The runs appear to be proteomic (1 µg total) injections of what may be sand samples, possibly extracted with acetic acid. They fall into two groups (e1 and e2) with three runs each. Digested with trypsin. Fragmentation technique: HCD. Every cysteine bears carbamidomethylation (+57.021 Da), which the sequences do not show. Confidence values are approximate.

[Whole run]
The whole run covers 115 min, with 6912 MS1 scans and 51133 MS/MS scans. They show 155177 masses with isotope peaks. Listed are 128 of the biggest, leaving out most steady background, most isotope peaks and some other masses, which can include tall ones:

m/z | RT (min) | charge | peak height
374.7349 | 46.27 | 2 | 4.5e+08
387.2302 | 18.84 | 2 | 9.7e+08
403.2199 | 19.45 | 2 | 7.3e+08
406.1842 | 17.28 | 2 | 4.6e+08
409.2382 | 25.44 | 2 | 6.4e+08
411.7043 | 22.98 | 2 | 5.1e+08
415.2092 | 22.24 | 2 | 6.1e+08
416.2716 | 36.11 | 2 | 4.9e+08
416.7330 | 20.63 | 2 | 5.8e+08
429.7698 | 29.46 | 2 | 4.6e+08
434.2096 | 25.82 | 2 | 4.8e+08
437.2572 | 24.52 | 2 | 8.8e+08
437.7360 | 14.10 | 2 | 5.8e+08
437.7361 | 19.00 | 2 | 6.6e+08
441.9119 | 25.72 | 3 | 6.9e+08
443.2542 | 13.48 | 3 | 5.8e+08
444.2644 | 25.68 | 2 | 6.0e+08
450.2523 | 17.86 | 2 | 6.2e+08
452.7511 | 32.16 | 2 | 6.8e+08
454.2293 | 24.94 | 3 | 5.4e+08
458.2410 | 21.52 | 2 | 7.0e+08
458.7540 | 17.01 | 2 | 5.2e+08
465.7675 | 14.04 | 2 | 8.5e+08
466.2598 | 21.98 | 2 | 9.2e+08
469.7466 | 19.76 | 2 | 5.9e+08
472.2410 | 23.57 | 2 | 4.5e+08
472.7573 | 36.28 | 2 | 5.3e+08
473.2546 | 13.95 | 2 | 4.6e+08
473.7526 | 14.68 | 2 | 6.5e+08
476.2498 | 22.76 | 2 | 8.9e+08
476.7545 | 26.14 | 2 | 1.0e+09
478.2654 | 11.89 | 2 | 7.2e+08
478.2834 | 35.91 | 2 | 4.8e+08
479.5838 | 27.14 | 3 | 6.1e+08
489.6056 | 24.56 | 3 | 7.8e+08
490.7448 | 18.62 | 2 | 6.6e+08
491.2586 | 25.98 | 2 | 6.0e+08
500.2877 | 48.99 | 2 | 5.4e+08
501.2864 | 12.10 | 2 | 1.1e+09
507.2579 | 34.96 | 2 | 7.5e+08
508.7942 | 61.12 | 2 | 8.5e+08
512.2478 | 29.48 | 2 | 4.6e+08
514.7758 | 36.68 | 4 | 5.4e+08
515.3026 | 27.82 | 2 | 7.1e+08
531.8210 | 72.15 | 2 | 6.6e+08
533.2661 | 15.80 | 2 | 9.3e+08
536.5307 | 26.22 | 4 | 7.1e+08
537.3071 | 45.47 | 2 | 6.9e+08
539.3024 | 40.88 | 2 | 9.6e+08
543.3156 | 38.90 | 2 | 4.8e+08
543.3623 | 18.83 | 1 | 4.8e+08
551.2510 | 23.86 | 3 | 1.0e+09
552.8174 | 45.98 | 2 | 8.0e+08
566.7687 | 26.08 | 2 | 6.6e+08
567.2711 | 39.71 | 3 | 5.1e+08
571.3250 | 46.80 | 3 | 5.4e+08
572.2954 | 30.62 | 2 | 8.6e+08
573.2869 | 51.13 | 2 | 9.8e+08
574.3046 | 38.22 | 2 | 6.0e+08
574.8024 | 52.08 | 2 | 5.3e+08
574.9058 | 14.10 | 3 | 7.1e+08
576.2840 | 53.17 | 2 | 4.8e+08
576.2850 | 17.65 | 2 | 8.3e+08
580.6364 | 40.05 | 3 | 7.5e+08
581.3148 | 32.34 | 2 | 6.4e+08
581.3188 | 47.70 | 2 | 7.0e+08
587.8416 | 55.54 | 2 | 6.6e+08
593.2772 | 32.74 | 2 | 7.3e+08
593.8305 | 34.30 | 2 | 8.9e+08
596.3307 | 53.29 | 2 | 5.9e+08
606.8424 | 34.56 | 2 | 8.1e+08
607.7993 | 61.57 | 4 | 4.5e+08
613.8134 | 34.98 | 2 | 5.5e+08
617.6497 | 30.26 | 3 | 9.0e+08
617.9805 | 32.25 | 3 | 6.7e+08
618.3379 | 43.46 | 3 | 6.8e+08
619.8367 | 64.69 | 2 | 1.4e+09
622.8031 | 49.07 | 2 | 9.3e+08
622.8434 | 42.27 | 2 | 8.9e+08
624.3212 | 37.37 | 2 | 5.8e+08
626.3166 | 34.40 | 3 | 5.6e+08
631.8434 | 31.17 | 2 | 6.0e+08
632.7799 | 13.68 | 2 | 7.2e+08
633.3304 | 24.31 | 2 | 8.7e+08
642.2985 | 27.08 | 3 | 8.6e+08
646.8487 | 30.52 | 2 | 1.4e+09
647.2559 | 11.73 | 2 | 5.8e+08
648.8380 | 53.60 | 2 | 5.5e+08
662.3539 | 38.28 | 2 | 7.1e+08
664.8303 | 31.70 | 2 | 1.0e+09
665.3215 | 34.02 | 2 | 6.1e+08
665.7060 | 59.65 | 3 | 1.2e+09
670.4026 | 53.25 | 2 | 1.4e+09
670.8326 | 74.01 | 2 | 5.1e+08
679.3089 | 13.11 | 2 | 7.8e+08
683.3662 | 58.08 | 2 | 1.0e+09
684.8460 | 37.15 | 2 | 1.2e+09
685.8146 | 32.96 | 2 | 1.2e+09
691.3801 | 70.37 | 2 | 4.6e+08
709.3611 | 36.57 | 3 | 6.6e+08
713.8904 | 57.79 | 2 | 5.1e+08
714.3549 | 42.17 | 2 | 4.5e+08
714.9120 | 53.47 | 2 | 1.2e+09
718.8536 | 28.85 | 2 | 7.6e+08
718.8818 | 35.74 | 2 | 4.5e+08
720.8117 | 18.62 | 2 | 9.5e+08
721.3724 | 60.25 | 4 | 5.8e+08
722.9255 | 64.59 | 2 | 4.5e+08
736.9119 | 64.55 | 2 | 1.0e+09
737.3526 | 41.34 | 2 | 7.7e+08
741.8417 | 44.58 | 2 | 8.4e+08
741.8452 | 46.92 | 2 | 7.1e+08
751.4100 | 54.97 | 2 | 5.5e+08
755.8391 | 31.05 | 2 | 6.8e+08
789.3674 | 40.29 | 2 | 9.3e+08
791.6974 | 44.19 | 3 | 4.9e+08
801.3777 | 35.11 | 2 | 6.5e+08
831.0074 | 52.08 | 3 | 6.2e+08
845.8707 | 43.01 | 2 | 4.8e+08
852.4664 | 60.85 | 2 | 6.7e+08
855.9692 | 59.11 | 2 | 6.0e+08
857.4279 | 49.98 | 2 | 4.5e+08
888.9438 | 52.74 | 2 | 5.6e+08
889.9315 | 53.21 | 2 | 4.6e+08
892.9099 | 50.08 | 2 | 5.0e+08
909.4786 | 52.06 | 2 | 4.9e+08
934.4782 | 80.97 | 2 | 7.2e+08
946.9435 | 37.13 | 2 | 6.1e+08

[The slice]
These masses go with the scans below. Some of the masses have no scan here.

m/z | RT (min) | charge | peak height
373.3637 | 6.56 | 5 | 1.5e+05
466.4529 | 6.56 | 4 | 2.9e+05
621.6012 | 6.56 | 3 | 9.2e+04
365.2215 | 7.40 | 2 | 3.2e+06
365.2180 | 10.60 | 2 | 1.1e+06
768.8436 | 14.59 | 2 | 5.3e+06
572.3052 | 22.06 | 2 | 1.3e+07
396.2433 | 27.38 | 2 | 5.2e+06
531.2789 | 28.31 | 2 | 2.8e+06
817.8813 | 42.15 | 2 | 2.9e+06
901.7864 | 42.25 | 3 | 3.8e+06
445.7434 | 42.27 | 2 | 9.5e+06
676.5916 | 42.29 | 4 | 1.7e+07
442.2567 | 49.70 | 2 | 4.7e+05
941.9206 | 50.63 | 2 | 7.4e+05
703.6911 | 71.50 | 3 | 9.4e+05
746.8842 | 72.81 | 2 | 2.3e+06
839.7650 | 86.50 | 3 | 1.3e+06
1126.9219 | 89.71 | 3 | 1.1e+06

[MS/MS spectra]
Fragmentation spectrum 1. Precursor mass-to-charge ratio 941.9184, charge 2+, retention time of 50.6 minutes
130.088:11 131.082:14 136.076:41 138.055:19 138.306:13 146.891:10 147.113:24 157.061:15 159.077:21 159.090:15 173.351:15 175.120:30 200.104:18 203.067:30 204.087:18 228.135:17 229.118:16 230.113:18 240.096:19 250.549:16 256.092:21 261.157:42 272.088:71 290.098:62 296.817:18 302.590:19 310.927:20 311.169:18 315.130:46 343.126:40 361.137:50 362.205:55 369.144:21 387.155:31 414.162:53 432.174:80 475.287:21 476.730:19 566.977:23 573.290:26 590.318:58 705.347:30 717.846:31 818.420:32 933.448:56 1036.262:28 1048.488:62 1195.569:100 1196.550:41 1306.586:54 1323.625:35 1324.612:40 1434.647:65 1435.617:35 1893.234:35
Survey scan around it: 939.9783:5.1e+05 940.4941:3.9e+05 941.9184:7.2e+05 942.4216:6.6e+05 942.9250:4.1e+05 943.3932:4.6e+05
Proposed peptide: SDSAAQQFDDLDDLTNK (99%)
Ion assignments: {"130.088": "y1-NH3", "131.082": "internal SA-CO", "147.113": "y1", "159.077": "internal SA", "200.104": "internal AQ", "203.067": "b2", "229.118": "internal DL", "230.113": "internal SAA", "261.157": "y2", "272.088": "b3-H2O", "290.098": "b3", "343.126": "b4-H2O", "361.137": "b4", "362.205": "y3", "414.162": "b5-H2O", "432.174": "b5", "475.287": "y4", "573.290": "y5-NH3", "590.318": "y5", "705.347": "y6", "818.420": "y7", "933.448": "y8", "1048.488": "y9", "1195.569": "y10", "1306.586": "y11-NH3", "1323.625": "y11", "1434.647": "y12-NH3"}

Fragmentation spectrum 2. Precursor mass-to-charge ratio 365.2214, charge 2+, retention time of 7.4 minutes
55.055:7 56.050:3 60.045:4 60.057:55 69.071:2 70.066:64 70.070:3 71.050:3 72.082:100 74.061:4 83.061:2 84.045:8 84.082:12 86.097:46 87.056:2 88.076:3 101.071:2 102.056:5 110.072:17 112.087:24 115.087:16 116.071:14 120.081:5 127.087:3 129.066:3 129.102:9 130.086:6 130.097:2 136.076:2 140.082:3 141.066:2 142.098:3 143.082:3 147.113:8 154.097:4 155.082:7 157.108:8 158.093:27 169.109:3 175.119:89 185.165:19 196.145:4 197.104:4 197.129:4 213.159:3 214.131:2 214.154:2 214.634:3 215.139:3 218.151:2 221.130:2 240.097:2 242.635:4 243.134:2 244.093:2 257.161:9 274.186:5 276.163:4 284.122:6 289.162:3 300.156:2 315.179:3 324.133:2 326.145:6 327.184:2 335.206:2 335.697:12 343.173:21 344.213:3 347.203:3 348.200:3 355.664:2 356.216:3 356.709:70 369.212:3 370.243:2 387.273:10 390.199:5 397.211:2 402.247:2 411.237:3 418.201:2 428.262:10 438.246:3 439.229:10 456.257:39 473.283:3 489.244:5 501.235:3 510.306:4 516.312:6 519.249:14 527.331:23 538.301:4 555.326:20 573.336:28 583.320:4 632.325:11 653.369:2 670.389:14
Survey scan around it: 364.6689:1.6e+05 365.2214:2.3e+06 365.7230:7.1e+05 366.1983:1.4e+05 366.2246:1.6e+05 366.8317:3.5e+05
Proposed peptide: QKAAGVR (75%)
Ion assignments: {"72.082": "Imm-V", "84.045": "Imm-Q-NH3", "84.082": "Imm-K-NH3", "101.071": "a1", "112.087": "Imm-R-NH3", "157.108": "y1-H2O", "158.093": "y1-NH3", "175.119": "y1", "257.161": "b2", "274.186": "y2", "356.216": "precursor-H2O++", "356.709": "precursor-NH3++", "402.247": "y4", "428.262": "a5", "438.246": "b5-H2O", "439.229": "b5-NH3", "456.257": "b5", "473.283": "y5", "527.331": "a6", "538.301": "b6-NH3", "555.326": "b6"}

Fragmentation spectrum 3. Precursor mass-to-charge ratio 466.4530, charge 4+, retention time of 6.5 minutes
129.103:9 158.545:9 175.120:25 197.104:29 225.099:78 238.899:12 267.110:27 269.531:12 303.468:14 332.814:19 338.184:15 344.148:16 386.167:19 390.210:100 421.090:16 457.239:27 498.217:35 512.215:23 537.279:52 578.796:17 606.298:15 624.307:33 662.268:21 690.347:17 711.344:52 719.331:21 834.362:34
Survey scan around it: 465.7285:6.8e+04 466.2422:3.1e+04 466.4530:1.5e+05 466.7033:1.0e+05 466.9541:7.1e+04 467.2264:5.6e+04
Proposed peptide: SHHESHGGGHESSFGASR (90%)
Ion assignments: {"175.120": "y1", "197.104": "a2", "225.099": "b2", "267.110": "internal HE", "344.148": "b3-H2O", "390.210": "y4", "512.215": "b10++", "537.279": "y5", "606.298": "y6-H2O", "624.307": "y6", "711.344": "y7"}

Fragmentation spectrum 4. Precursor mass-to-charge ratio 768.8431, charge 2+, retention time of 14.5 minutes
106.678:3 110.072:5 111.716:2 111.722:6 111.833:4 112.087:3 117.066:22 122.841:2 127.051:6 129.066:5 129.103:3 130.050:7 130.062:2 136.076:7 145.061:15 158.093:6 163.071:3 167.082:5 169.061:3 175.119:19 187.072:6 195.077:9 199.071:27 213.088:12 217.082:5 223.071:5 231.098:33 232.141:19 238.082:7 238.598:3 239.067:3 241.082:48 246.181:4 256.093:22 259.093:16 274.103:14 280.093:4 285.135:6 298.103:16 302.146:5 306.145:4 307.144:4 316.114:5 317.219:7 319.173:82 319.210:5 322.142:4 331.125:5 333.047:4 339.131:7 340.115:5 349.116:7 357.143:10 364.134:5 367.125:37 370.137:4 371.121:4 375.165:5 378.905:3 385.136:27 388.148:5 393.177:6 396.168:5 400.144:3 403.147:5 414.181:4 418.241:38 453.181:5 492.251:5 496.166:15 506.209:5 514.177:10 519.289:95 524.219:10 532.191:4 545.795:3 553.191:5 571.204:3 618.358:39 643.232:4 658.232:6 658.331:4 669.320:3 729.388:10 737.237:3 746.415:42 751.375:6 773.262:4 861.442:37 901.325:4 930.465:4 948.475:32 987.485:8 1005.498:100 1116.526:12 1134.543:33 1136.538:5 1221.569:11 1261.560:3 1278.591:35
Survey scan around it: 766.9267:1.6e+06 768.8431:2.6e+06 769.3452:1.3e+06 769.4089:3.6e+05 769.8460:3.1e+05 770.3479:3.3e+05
Proposed peptide: EEGSEGSDQVTVSGR (99%)
Ion assignments: {"112.087": "Imm-R-NH3", "117.066": "internal GS-CO", "127.051": "internal GS-H2O", "145.061": "internal GS", "158.093": "y1-NH3", "169.061": "internal EG-H2O", "175.119": "y1", "187.072": "internal EG", "199.071": "internal SE-H2O", "217.082": "internal SE", "231.098": "a2", "232.141": "y2", "241.082": "b2-H2O", "256.093": "internal EGS-H2O", "259.093": "b2", "274.103": "internal EGS", "298.103": "b3-H2O", "302.146": "y3-NH3", "316.114": "b3", "319.173": "y3", "331.125": "internal SDQ", "385.136": "b4-H2O", "388.148": "internal GSDQ", "403.147": "b4", "418.241": "y4", "514.177": "b5-H2O", "519.289": "y5", "532.191": "b5", "571.204": "b6-H2O", "618.358": "y6", "658.232": "b7-H2O", "729.388": "y7-NH3", "746.415": "y7", "773.262": "b8-H2O", "861.442": "y8", "901.325": "b9-H2O", "930.465": "y9-H2O", "948.475": "y9", "987.485": "y10-H2O", "1005.498": "y10", "1116.526": "y11-H2O", "1134.543": "y11", "1221.569": "y12", "1261.560": "y13-NH3", "1278.591": "y13"}

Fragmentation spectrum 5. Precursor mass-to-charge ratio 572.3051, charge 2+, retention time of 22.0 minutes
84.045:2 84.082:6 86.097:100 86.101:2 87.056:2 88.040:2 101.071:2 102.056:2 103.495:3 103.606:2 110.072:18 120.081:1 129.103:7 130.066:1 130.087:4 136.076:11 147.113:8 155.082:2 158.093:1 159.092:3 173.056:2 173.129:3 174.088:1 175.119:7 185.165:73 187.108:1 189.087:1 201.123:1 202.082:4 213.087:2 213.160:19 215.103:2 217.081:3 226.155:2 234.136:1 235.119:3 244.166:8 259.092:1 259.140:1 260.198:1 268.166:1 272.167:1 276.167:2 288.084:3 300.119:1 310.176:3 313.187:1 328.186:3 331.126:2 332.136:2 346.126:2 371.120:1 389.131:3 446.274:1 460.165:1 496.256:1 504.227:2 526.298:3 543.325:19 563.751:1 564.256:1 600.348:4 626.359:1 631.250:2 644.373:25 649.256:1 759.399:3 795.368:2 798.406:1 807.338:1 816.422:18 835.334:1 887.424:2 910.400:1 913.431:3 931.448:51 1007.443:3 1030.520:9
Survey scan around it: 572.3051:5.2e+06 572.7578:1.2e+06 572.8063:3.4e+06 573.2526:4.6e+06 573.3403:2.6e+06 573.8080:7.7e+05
Proposed peptide: IVDGDTPGITR (99%)
Ion assignments: {"86.097": "Imm-L/I", "88.040": "Imm-D", "155.082": "internal PG", "158.093": "y1-NH3", "173.056": "internal DG", "175.119": "y1", "185.165": "a2", "187.108": "internal VD-CO", "189.087": "internal DT-CO", "213.160": "b2", "215.103": "internal VD", "217.081": "internal DT", "259.140": "y2-NH3", "268.166": "internal PGI", "272.167": "y5++", "276.167": "y2", "288.084": "internal DGD", "310.176": "b3-H2O", "328.186": "b3", "389.131": "internal DGDT", "446.274": "y4", "526.298": "y5-NH3", "543.325": "y5", "626.359": "y6-H2O", "644.373": "y6", "759.399": "y7", "798.406": "y8-H2O", "816.422": "y8", "913.431": "y9-H2O", "931.448": "y9", "1030.520": "y10"}

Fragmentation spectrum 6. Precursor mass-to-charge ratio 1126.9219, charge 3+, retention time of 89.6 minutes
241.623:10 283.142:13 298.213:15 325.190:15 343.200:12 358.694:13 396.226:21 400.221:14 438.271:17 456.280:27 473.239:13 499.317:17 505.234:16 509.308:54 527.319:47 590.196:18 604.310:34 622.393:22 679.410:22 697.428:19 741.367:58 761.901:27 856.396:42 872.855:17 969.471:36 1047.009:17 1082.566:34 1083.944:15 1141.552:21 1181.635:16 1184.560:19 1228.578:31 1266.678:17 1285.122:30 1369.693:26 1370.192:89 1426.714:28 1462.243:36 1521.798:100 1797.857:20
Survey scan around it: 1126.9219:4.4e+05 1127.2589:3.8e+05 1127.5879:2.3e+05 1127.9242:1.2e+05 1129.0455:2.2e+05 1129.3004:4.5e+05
Proposed peptide: AGTLLAIGIISSGIQ(+0.98)DACDPASALLLDHVQSDR (60%)
Ion assignments: {"298.213": "internal LLA", "325.190": "b4-H2O", "343.200": "b4", "438.271": "b5-H2O", "456.280": "b5", "505.234": "y4", "509.308": "b6-H2O", "527.319": "b6", "604.310": "y5", "622.393": "b7-H2O", "679.410": "b8-H2O", "697.428": "b8", "741.367": "y6", "856.396": "y7", "969.471": "y8", "1082.566": "y9", "1141.552": "y21++", "1228.578": "y23++", "1266.678": "y11", "1285.122": "y24++", "1370.192": "y26++", "1426.714": "y27++", "1462.243": "y28++", "1521.798": "y14"}

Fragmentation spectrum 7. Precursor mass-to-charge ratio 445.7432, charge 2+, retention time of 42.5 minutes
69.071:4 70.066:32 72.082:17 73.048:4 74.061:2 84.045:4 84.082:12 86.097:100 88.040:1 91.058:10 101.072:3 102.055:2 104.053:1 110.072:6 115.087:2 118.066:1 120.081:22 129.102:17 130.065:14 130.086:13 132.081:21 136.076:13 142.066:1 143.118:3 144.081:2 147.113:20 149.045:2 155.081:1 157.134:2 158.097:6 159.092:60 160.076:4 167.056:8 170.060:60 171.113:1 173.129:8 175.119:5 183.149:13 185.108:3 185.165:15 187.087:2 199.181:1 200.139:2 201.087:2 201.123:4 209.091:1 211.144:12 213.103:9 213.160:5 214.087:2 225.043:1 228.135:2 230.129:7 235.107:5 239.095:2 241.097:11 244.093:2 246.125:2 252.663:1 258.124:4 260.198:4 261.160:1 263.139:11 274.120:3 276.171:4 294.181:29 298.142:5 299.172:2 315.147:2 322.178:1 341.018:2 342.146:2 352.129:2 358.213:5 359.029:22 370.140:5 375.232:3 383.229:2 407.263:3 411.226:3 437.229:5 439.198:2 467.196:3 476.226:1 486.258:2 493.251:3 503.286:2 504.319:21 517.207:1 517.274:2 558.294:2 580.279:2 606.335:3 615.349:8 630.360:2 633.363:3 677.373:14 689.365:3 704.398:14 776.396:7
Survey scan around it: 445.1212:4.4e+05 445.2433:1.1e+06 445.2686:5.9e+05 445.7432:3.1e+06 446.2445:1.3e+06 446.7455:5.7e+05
Proposed peptide: WAEPIFK (99%)
Ion assignments: {"70.066": "Imm-P", "84.045": "Imm-E-H2O", "84.082": "Imm-K-NH3", "86.097": "Imm-L/I", "102.055": "Imm-E", "120.081": "Imm-F", "129.102": "y1-H2O", "130.086": "y1-NH3", "147.113": "y1", "159.092": "Imm-W", "183.149": "internal PI-CO", "201.087": "internal AE", "211.144": "internal PI", "230.129": "a2", "252.663": "y4++", "258.124": "b2", "261.160": "internal IF", "276.171": "y2-H2O", "294.181": "y2", "298.142": "internal AEP", "358.213": "internal PIF", "407.263": "y3", "411.226": "internal AEPI", "437.229": "precursor-NH3++", "504.319": "y4", "615.349": "y5-H2O", "633.363": "y5", "704.398": "y6"}

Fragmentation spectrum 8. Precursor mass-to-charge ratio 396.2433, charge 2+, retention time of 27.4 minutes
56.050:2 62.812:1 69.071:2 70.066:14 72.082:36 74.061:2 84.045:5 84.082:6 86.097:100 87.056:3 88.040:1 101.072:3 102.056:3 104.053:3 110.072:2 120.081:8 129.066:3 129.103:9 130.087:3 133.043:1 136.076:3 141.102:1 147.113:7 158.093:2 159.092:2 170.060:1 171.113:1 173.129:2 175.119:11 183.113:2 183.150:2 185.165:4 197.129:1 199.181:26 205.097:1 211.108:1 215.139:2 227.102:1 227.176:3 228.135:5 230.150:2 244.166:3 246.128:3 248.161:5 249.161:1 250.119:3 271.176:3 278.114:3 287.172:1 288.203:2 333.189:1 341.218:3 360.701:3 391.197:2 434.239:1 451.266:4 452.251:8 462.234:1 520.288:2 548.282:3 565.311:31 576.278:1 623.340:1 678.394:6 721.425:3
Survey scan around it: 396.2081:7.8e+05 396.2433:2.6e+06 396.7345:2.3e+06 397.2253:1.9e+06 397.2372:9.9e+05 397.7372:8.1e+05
Proposed peptide: LIGGYIR (98%)
Ion assignments: {"86.097": "Imm-L/I", "136.076": "Imm-Y", "158.093": "y1-NH3", "171.113": "internal IG", "175.119": "y1", "199.181": "a2", "227.176": "b2", "228.135": "internal IGG", "271.176": "y2-NH3", "278.114": "internal GGY", "288.203": "y2", "341.218": "b4", "391.197": "internal IGGY", "434.239": "y3-NH3", "451.266": "y3", "548.282": "y5-NH3", "565.311": "y5", "678.394": "y6"}

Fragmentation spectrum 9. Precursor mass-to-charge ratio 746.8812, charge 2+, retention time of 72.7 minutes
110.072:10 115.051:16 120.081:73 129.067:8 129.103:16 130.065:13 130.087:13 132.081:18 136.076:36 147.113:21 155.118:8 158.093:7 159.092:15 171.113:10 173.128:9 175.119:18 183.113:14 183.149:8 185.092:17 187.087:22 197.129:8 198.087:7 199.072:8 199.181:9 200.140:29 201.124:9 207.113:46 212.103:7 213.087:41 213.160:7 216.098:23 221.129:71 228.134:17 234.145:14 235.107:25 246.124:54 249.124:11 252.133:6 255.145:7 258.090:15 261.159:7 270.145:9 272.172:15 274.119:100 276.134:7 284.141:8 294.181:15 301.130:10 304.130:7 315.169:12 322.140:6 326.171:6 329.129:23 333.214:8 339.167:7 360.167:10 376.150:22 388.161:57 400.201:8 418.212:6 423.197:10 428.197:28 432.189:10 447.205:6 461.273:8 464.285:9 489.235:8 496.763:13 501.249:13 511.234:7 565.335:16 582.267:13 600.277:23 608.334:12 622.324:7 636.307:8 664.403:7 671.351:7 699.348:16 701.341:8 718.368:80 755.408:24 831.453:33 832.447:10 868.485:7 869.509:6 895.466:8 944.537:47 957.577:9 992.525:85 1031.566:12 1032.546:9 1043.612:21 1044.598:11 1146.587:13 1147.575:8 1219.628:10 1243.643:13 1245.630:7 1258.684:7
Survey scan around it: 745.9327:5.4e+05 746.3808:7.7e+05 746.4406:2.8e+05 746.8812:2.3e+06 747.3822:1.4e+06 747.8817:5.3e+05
Proposed peptide: SWNLPCAVTAVFK (90%)
Ion assignments: {"120.081": "Imm-F", "129.103": "y1-H2O", "130.087": "y1-NH3", "147.113": "y1", "159.092": "Imm-W", "246.124": "a2", "274.119": "b2", "294.181": "y2", "329.129": "internal PCA", "360.167": "a3", "388.161": "b3", "428.197": "internal PCAV", "432.189": "internal CAVT", "464.285": "y4", "496.763": "y9++", "501.249": "b4", "565.335": "y5", "600.277": "internal PCAVTA", "664.403": "y6", "895.466": "y8", "992.525": "y9"}

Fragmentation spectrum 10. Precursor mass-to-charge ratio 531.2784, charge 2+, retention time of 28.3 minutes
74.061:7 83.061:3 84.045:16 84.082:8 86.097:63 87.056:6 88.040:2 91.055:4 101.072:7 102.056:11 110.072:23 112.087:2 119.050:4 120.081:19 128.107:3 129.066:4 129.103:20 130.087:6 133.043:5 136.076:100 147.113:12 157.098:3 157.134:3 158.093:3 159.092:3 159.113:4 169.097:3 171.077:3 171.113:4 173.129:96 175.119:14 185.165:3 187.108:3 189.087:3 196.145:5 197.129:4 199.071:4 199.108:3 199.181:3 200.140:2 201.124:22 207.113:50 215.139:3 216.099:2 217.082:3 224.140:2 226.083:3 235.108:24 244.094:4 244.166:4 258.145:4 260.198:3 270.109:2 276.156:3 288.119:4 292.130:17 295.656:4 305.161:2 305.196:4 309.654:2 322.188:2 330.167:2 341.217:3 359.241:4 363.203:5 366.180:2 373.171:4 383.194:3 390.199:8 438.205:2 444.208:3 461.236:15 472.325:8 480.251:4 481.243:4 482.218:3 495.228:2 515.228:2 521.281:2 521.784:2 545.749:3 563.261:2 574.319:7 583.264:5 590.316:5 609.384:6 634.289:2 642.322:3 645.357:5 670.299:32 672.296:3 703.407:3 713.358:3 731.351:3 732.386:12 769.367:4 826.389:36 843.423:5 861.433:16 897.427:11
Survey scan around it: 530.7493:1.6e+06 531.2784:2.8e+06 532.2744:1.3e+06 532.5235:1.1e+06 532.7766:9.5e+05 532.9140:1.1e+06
Proposed peptide: SIESAIANEK (99%)
Ion assignments: {"84.045": "Imm-E-H2O", "84.082": "Imm-K-NH3", "86.097": "Imm-L/I", "87.056": "Imm-N", "102.056": "Imm-E", "129.103": "y1-H2O", "130.087": "y1-NH3", "147.113": "y1", "173.129": "a2", "201.124": "b2", "258.145": "y2-H2O", "270.109": "internal ESA-H2O", "276.156": "y2", "288.119": "internal ESA", "330.167": "b3", "373.171": "y3-NH3", "390.199": "y3", "444.208": "y4-NH3", "461.236": "y4", "574.319": "y5", "645.357": "y6", "732.386": "y7", "769.367": "b8-NH3", "843.423": "y8-H2O", "861.433": "y8", "897.427": "b9-H2O"}
Probably mixed in: YAGVSTCFR, charge 2, m/z 530.75; its peaks: y1 175.119, b2 235.108, b3 292.130, y2 322.188, y3 482.218, y4 583.264, y5 670.299, y7 826.389

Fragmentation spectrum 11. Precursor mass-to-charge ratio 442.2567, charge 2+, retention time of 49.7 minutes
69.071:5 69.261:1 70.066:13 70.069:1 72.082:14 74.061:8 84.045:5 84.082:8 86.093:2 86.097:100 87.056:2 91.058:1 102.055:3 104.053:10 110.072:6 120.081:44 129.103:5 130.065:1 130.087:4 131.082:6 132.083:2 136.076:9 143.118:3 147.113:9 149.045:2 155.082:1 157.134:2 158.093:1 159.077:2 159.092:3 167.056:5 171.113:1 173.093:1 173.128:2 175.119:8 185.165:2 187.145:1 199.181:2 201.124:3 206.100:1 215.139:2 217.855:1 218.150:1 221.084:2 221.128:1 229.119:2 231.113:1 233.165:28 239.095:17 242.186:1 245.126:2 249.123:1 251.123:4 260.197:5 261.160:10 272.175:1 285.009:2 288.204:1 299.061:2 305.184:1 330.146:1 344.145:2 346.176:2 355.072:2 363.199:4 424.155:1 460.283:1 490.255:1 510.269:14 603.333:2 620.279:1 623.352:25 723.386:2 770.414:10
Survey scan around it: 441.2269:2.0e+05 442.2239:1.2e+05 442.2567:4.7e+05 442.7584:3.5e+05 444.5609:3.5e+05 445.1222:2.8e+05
Proposed peptide: IFLFTSR (95%)
Ion assignments: {"74.061": "Imm-T", "86.097": "Imm-L/I", "120.081": "Imm-F", "158.093": "y1-NH3", "175.119": "y1", "221.128": "internal FT-CO", "231.113": "internal FT-H2O", "233.165": "a2", "245.126": "y2-NH3", "249.123": "internal FT", "261.160": "b2", "346.176": "y3-NH3", "363.199": "y3", "510.269": "y4", "623.352": "y5", "770.414": "y6"}

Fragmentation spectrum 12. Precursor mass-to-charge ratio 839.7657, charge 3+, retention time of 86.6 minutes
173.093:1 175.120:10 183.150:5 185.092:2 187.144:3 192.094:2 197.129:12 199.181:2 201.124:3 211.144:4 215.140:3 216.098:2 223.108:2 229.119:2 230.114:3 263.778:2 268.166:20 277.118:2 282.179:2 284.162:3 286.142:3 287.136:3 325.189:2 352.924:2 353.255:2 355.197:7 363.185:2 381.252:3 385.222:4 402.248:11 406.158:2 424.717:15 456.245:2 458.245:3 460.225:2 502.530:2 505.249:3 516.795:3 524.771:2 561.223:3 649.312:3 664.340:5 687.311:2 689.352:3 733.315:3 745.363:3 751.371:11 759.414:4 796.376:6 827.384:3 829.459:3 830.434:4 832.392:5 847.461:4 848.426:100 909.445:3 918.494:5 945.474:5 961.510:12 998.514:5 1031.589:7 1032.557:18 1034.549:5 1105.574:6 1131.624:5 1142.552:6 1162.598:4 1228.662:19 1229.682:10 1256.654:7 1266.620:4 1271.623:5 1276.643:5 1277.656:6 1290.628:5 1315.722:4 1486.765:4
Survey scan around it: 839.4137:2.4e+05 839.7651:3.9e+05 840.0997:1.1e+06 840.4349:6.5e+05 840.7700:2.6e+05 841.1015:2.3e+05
Proposed peptide: VSLCGLDGLTWSPVAIPSFDNIR (99%)
Ion assignments: {"175.120": "y1", "183.150": "internal IP-CO", "185.092": "internal SP", "187.144": "internal LT-CO", "197.129": "internal PV", "201.124": "internal SL", "211.144": "internal IP", "215.140": "internal LT", "229.119": "internal LD", "268.166": "internal PVA", "282.179": "b3-H2O", "284.162": "internal SPV", "286.142": "internal GLD", "355.197": "internal SPVA", "381.252": "internal PVAI", "385.222": "y3-NH3", "402.248": "y3", "424.717": "y7++", "458.245": "internal GLTW", "460.225": "b4", "664.340": "y5", "745.363": "b7", "751.371": "y6", "848.426": "y7", "961.510": "y8", "998.514": "b10-H2O", "1032.557": "y9", "1131.624": "y10", "1228.662": "y11", "1271.623": "b12-H2O", "1315.722": "y12"}

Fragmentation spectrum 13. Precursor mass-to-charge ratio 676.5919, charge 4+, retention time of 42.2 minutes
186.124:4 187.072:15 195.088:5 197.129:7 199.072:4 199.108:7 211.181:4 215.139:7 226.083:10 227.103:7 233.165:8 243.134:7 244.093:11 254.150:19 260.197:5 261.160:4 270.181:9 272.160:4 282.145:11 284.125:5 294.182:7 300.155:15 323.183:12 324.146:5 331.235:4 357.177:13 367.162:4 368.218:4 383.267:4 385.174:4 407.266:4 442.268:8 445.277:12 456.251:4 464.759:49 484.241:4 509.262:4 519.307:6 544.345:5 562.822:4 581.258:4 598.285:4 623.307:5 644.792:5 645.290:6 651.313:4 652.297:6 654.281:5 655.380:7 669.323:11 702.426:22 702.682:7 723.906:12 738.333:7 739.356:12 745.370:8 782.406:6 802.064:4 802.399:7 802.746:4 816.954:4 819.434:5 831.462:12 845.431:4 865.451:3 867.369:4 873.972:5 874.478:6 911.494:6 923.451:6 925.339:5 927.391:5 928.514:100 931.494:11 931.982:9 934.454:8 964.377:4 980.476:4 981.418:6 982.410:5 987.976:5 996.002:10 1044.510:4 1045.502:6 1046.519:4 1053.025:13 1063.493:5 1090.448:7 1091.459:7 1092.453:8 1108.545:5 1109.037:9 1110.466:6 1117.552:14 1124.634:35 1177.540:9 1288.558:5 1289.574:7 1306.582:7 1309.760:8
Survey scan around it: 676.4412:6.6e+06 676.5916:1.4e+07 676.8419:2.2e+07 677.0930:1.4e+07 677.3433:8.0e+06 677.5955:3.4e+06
Proposed peptide: GIEGIENEDNWHGKPVPEGTVNAIK (99%)
Ion assignments: {"186.124": "internal GK", "187.072": "internal EG", "195.088": "internal HG", "197.129": "internal PV", "199.108": "internal PE-CO", "215.139": "internal IE-CO", "226.083": "internal EN-H2O", "227.103": "internal PE", "243.134": "internal IE", "244.093": "internal EN", "260.197": "y2", "272.160": "a3", "282.145": "b3-H2O", "284.125": "internal PEG", "294.182": "internal PVP", "300.155": "b3", "323.183": "internal HGK", "324.146": "internal WH", "331.235": "y3", "357.177": "b4", "385.174": "internal PEGT", "445.277": "y4", "456.251": "y9-NH3++", "464.759": "y9++", "484.241": "internal PEGTV", "509.262": "internal WHGK", "544.345": "y5", "562.822": "y11++", "598.285": "internal PEGTVN", "655.380": "y13++", "702.426": "y7", "723.906": "y14++", "745.370": "y20+++", "802.064": "y22+++", "802.399": "y22+++ isotope", "816.954": "y15++", "831.462": "y8", "865.451": "y16-NH3++", "873.972": "y16++", "874.478": "y16++ isotope", "911.494": "y9-NH3", "928.514": "y9", "931.494": "y17++", "996.002": "y18++", "1044.510": "y19-NH3++", "1053.025": "y19++", "1108.545": "y20-H2O++", "1109.037": "y20-NH3++", "1117.552": "y20++", "1124.634": "y11", "1309.760": "y13"}

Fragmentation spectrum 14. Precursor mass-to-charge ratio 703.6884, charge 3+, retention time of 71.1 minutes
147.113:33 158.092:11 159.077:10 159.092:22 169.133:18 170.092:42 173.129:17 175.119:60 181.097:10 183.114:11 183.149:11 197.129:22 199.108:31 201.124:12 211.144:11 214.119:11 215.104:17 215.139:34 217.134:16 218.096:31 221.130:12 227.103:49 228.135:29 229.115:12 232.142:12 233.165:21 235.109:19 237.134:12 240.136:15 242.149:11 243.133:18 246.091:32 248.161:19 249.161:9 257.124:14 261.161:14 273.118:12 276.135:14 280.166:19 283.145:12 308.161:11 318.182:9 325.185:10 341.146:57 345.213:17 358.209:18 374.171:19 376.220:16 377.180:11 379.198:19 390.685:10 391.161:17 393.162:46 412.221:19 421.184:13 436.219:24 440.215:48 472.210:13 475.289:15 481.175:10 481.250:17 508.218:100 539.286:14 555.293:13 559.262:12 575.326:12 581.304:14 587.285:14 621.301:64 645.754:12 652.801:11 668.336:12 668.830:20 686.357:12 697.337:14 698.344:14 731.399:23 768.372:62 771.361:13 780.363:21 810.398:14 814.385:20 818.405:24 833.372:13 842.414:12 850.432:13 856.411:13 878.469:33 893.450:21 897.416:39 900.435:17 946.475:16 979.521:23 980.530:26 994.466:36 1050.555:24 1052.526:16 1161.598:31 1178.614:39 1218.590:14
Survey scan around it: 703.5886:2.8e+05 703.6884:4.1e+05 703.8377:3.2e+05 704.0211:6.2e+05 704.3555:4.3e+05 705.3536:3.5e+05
Proposed peptide: NMFPENVVQATFQQVQTK (99%)
Ion assignments: {"147.113": "y1", "218.096": "a2", "246.091": "b2", "248.161": "y2", "341.146": "internal PEN", "358.209": "y3-H2O", "374.171": "internal FPE", "376.220": "y3", "377.180": "internal TFQ", "393.162": "b3", "440.215": "internal PENV", "472.210": "b4-H2O", "475.289": "y4", "481.250": "y8-H2O++", "539.286": "internal PENVV", "581.304": "y10-NH3++", "731.399": "y6", "850.432": "y15-NH3++", "878.469": "y7", "979.521": "y8", "980.530": "y8 isotope", "1050.555": "y9", "1161.598": "y10-NH3", "1178.614": "y10"}

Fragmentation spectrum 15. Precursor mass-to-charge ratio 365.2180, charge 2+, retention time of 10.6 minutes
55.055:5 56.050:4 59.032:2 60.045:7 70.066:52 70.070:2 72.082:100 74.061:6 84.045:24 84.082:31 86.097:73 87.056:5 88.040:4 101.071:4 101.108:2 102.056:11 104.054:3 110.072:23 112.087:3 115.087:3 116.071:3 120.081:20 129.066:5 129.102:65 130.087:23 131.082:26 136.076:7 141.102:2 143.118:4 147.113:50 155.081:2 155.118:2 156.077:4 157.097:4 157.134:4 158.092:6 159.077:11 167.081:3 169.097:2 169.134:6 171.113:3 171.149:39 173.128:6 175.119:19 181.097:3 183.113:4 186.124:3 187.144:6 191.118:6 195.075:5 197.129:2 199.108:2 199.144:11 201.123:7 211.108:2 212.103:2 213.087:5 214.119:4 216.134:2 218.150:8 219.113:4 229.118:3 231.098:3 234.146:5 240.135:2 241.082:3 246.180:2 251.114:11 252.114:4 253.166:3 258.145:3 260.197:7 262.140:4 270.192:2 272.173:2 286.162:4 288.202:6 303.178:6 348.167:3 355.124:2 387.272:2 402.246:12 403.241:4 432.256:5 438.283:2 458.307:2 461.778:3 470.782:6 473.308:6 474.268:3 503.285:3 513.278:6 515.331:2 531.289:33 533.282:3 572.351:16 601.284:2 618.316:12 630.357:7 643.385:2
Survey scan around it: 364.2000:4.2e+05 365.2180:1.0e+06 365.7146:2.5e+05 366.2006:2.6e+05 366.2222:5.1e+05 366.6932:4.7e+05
Proposed peptide: VVEVGAR (98%)
Ion assignments: {"72.082": "Imm-V", "84.045": "Imm-E-H2O", "102.056": "Imm-E", "112.087": "Imm-R-NH3", "158.092": "y1-NH3", "171.149": "a2", "175.119": "y1", "199.144": "b2", "303.178": "y3", "402.246": "y4", "513.278": "y5-H2O", "531.289": "y5", "630.357": "y6"}

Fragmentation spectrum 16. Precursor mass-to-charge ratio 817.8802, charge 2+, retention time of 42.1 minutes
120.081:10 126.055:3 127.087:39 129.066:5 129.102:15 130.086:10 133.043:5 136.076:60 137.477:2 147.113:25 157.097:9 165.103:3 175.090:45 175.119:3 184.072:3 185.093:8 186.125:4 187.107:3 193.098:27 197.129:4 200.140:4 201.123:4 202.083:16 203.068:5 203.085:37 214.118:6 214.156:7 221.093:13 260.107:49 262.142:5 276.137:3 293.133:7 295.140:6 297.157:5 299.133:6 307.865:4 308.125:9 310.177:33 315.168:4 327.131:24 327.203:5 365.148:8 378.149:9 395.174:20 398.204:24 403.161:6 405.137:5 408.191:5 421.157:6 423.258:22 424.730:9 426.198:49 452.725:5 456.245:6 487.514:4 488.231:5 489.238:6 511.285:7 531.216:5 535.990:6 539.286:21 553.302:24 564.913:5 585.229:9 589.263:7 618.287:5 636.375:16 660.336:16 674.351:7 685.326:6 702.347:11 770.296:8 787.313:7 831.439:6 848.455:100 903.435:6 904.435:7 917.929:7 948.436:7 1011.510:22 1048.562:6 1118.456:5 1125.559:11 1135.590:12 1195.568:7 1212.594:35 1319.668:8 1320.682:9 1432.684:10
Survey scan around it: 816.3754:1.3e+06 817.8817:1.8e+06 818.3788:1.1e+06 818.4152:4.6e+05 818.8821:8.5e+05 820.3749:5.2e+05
Proposed peptide: AMGYSNYPDNVIYK (99%)
Ion assignments: {"129.102": "y1-H2O", "130.086": "y1-NH3", "136.076": "Imm-Y", "147.113": "y1", "175.090": "a2", "184.072": "internal SN-H2O", "186.125": "internal NV-CO", "193.098": "internal GY-CO", "202.083": "internal SN", "203.085": "b2", "214.118": "internal NV", "221.093": "internal GY", "260.107": "b3", "308.125": "internal GYS", "310.177": "y2", "327.131": "internal PDN", "327.203": "internal NVI", "365.148": "internal YSN", "423.258": "y3", "424.730": "y7++", "426.198": "internal PDNV", "539.286": "internal PDNVI", "636.375": "y5", "702.347": "internal PDNVIY", "787.313": "b7", "848.455": "y7", "1011.510": "y8", "1125.559": "y9", "1195.568": "y10-NH3", "1212.594": "y10", "1432.684": "y12"}

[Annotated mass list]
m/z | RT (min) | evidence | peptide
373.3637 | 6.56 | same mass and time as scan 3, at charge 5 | SHHESHGGGHESSFGASR
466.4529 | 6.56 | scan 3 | SHHESHGGGHESSFGASR
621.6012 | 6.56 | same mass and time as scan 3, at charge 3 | SHHESHGGGHESSFGASR
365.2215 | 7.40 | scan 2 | QKAAGVR (uncertain)
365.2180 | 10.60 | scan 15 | VVEVGAR
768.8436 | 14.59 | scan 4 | EEGSEGSDQVTVSGR
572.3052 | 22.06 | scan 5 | IVDGDTPGITR
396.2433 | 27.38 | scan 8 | LIGGYIR
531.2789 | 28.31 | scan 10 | SIESAIANEK
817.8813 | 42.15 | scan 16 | AMGYSNYPDNVIYK
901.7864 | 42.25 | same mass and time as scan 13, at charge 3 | GIEGIENEDNWHGKPVPEGTVNAIK
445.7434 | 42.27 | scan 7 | WAEPIFK
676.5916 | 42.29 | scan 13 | GIEGIENEDNWHGKPVPEGTVNAIK
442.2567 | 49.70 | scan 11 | IFLFTSR
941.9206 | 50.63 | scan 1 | SDSAAQQFDDLDDLTNK
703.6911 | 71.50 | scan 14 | NMFPENVVQATFQQVQTK
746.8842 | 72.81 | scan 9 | SWNLPCAVTAVFK
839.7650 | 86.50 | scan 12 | VSLCGLDGLTWSPVAIPSFDNIR
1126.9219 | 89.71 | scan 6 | AGTLLAIGIISSGIQ(+0.98)DACDPASALLLDHVQSDR (uncertain)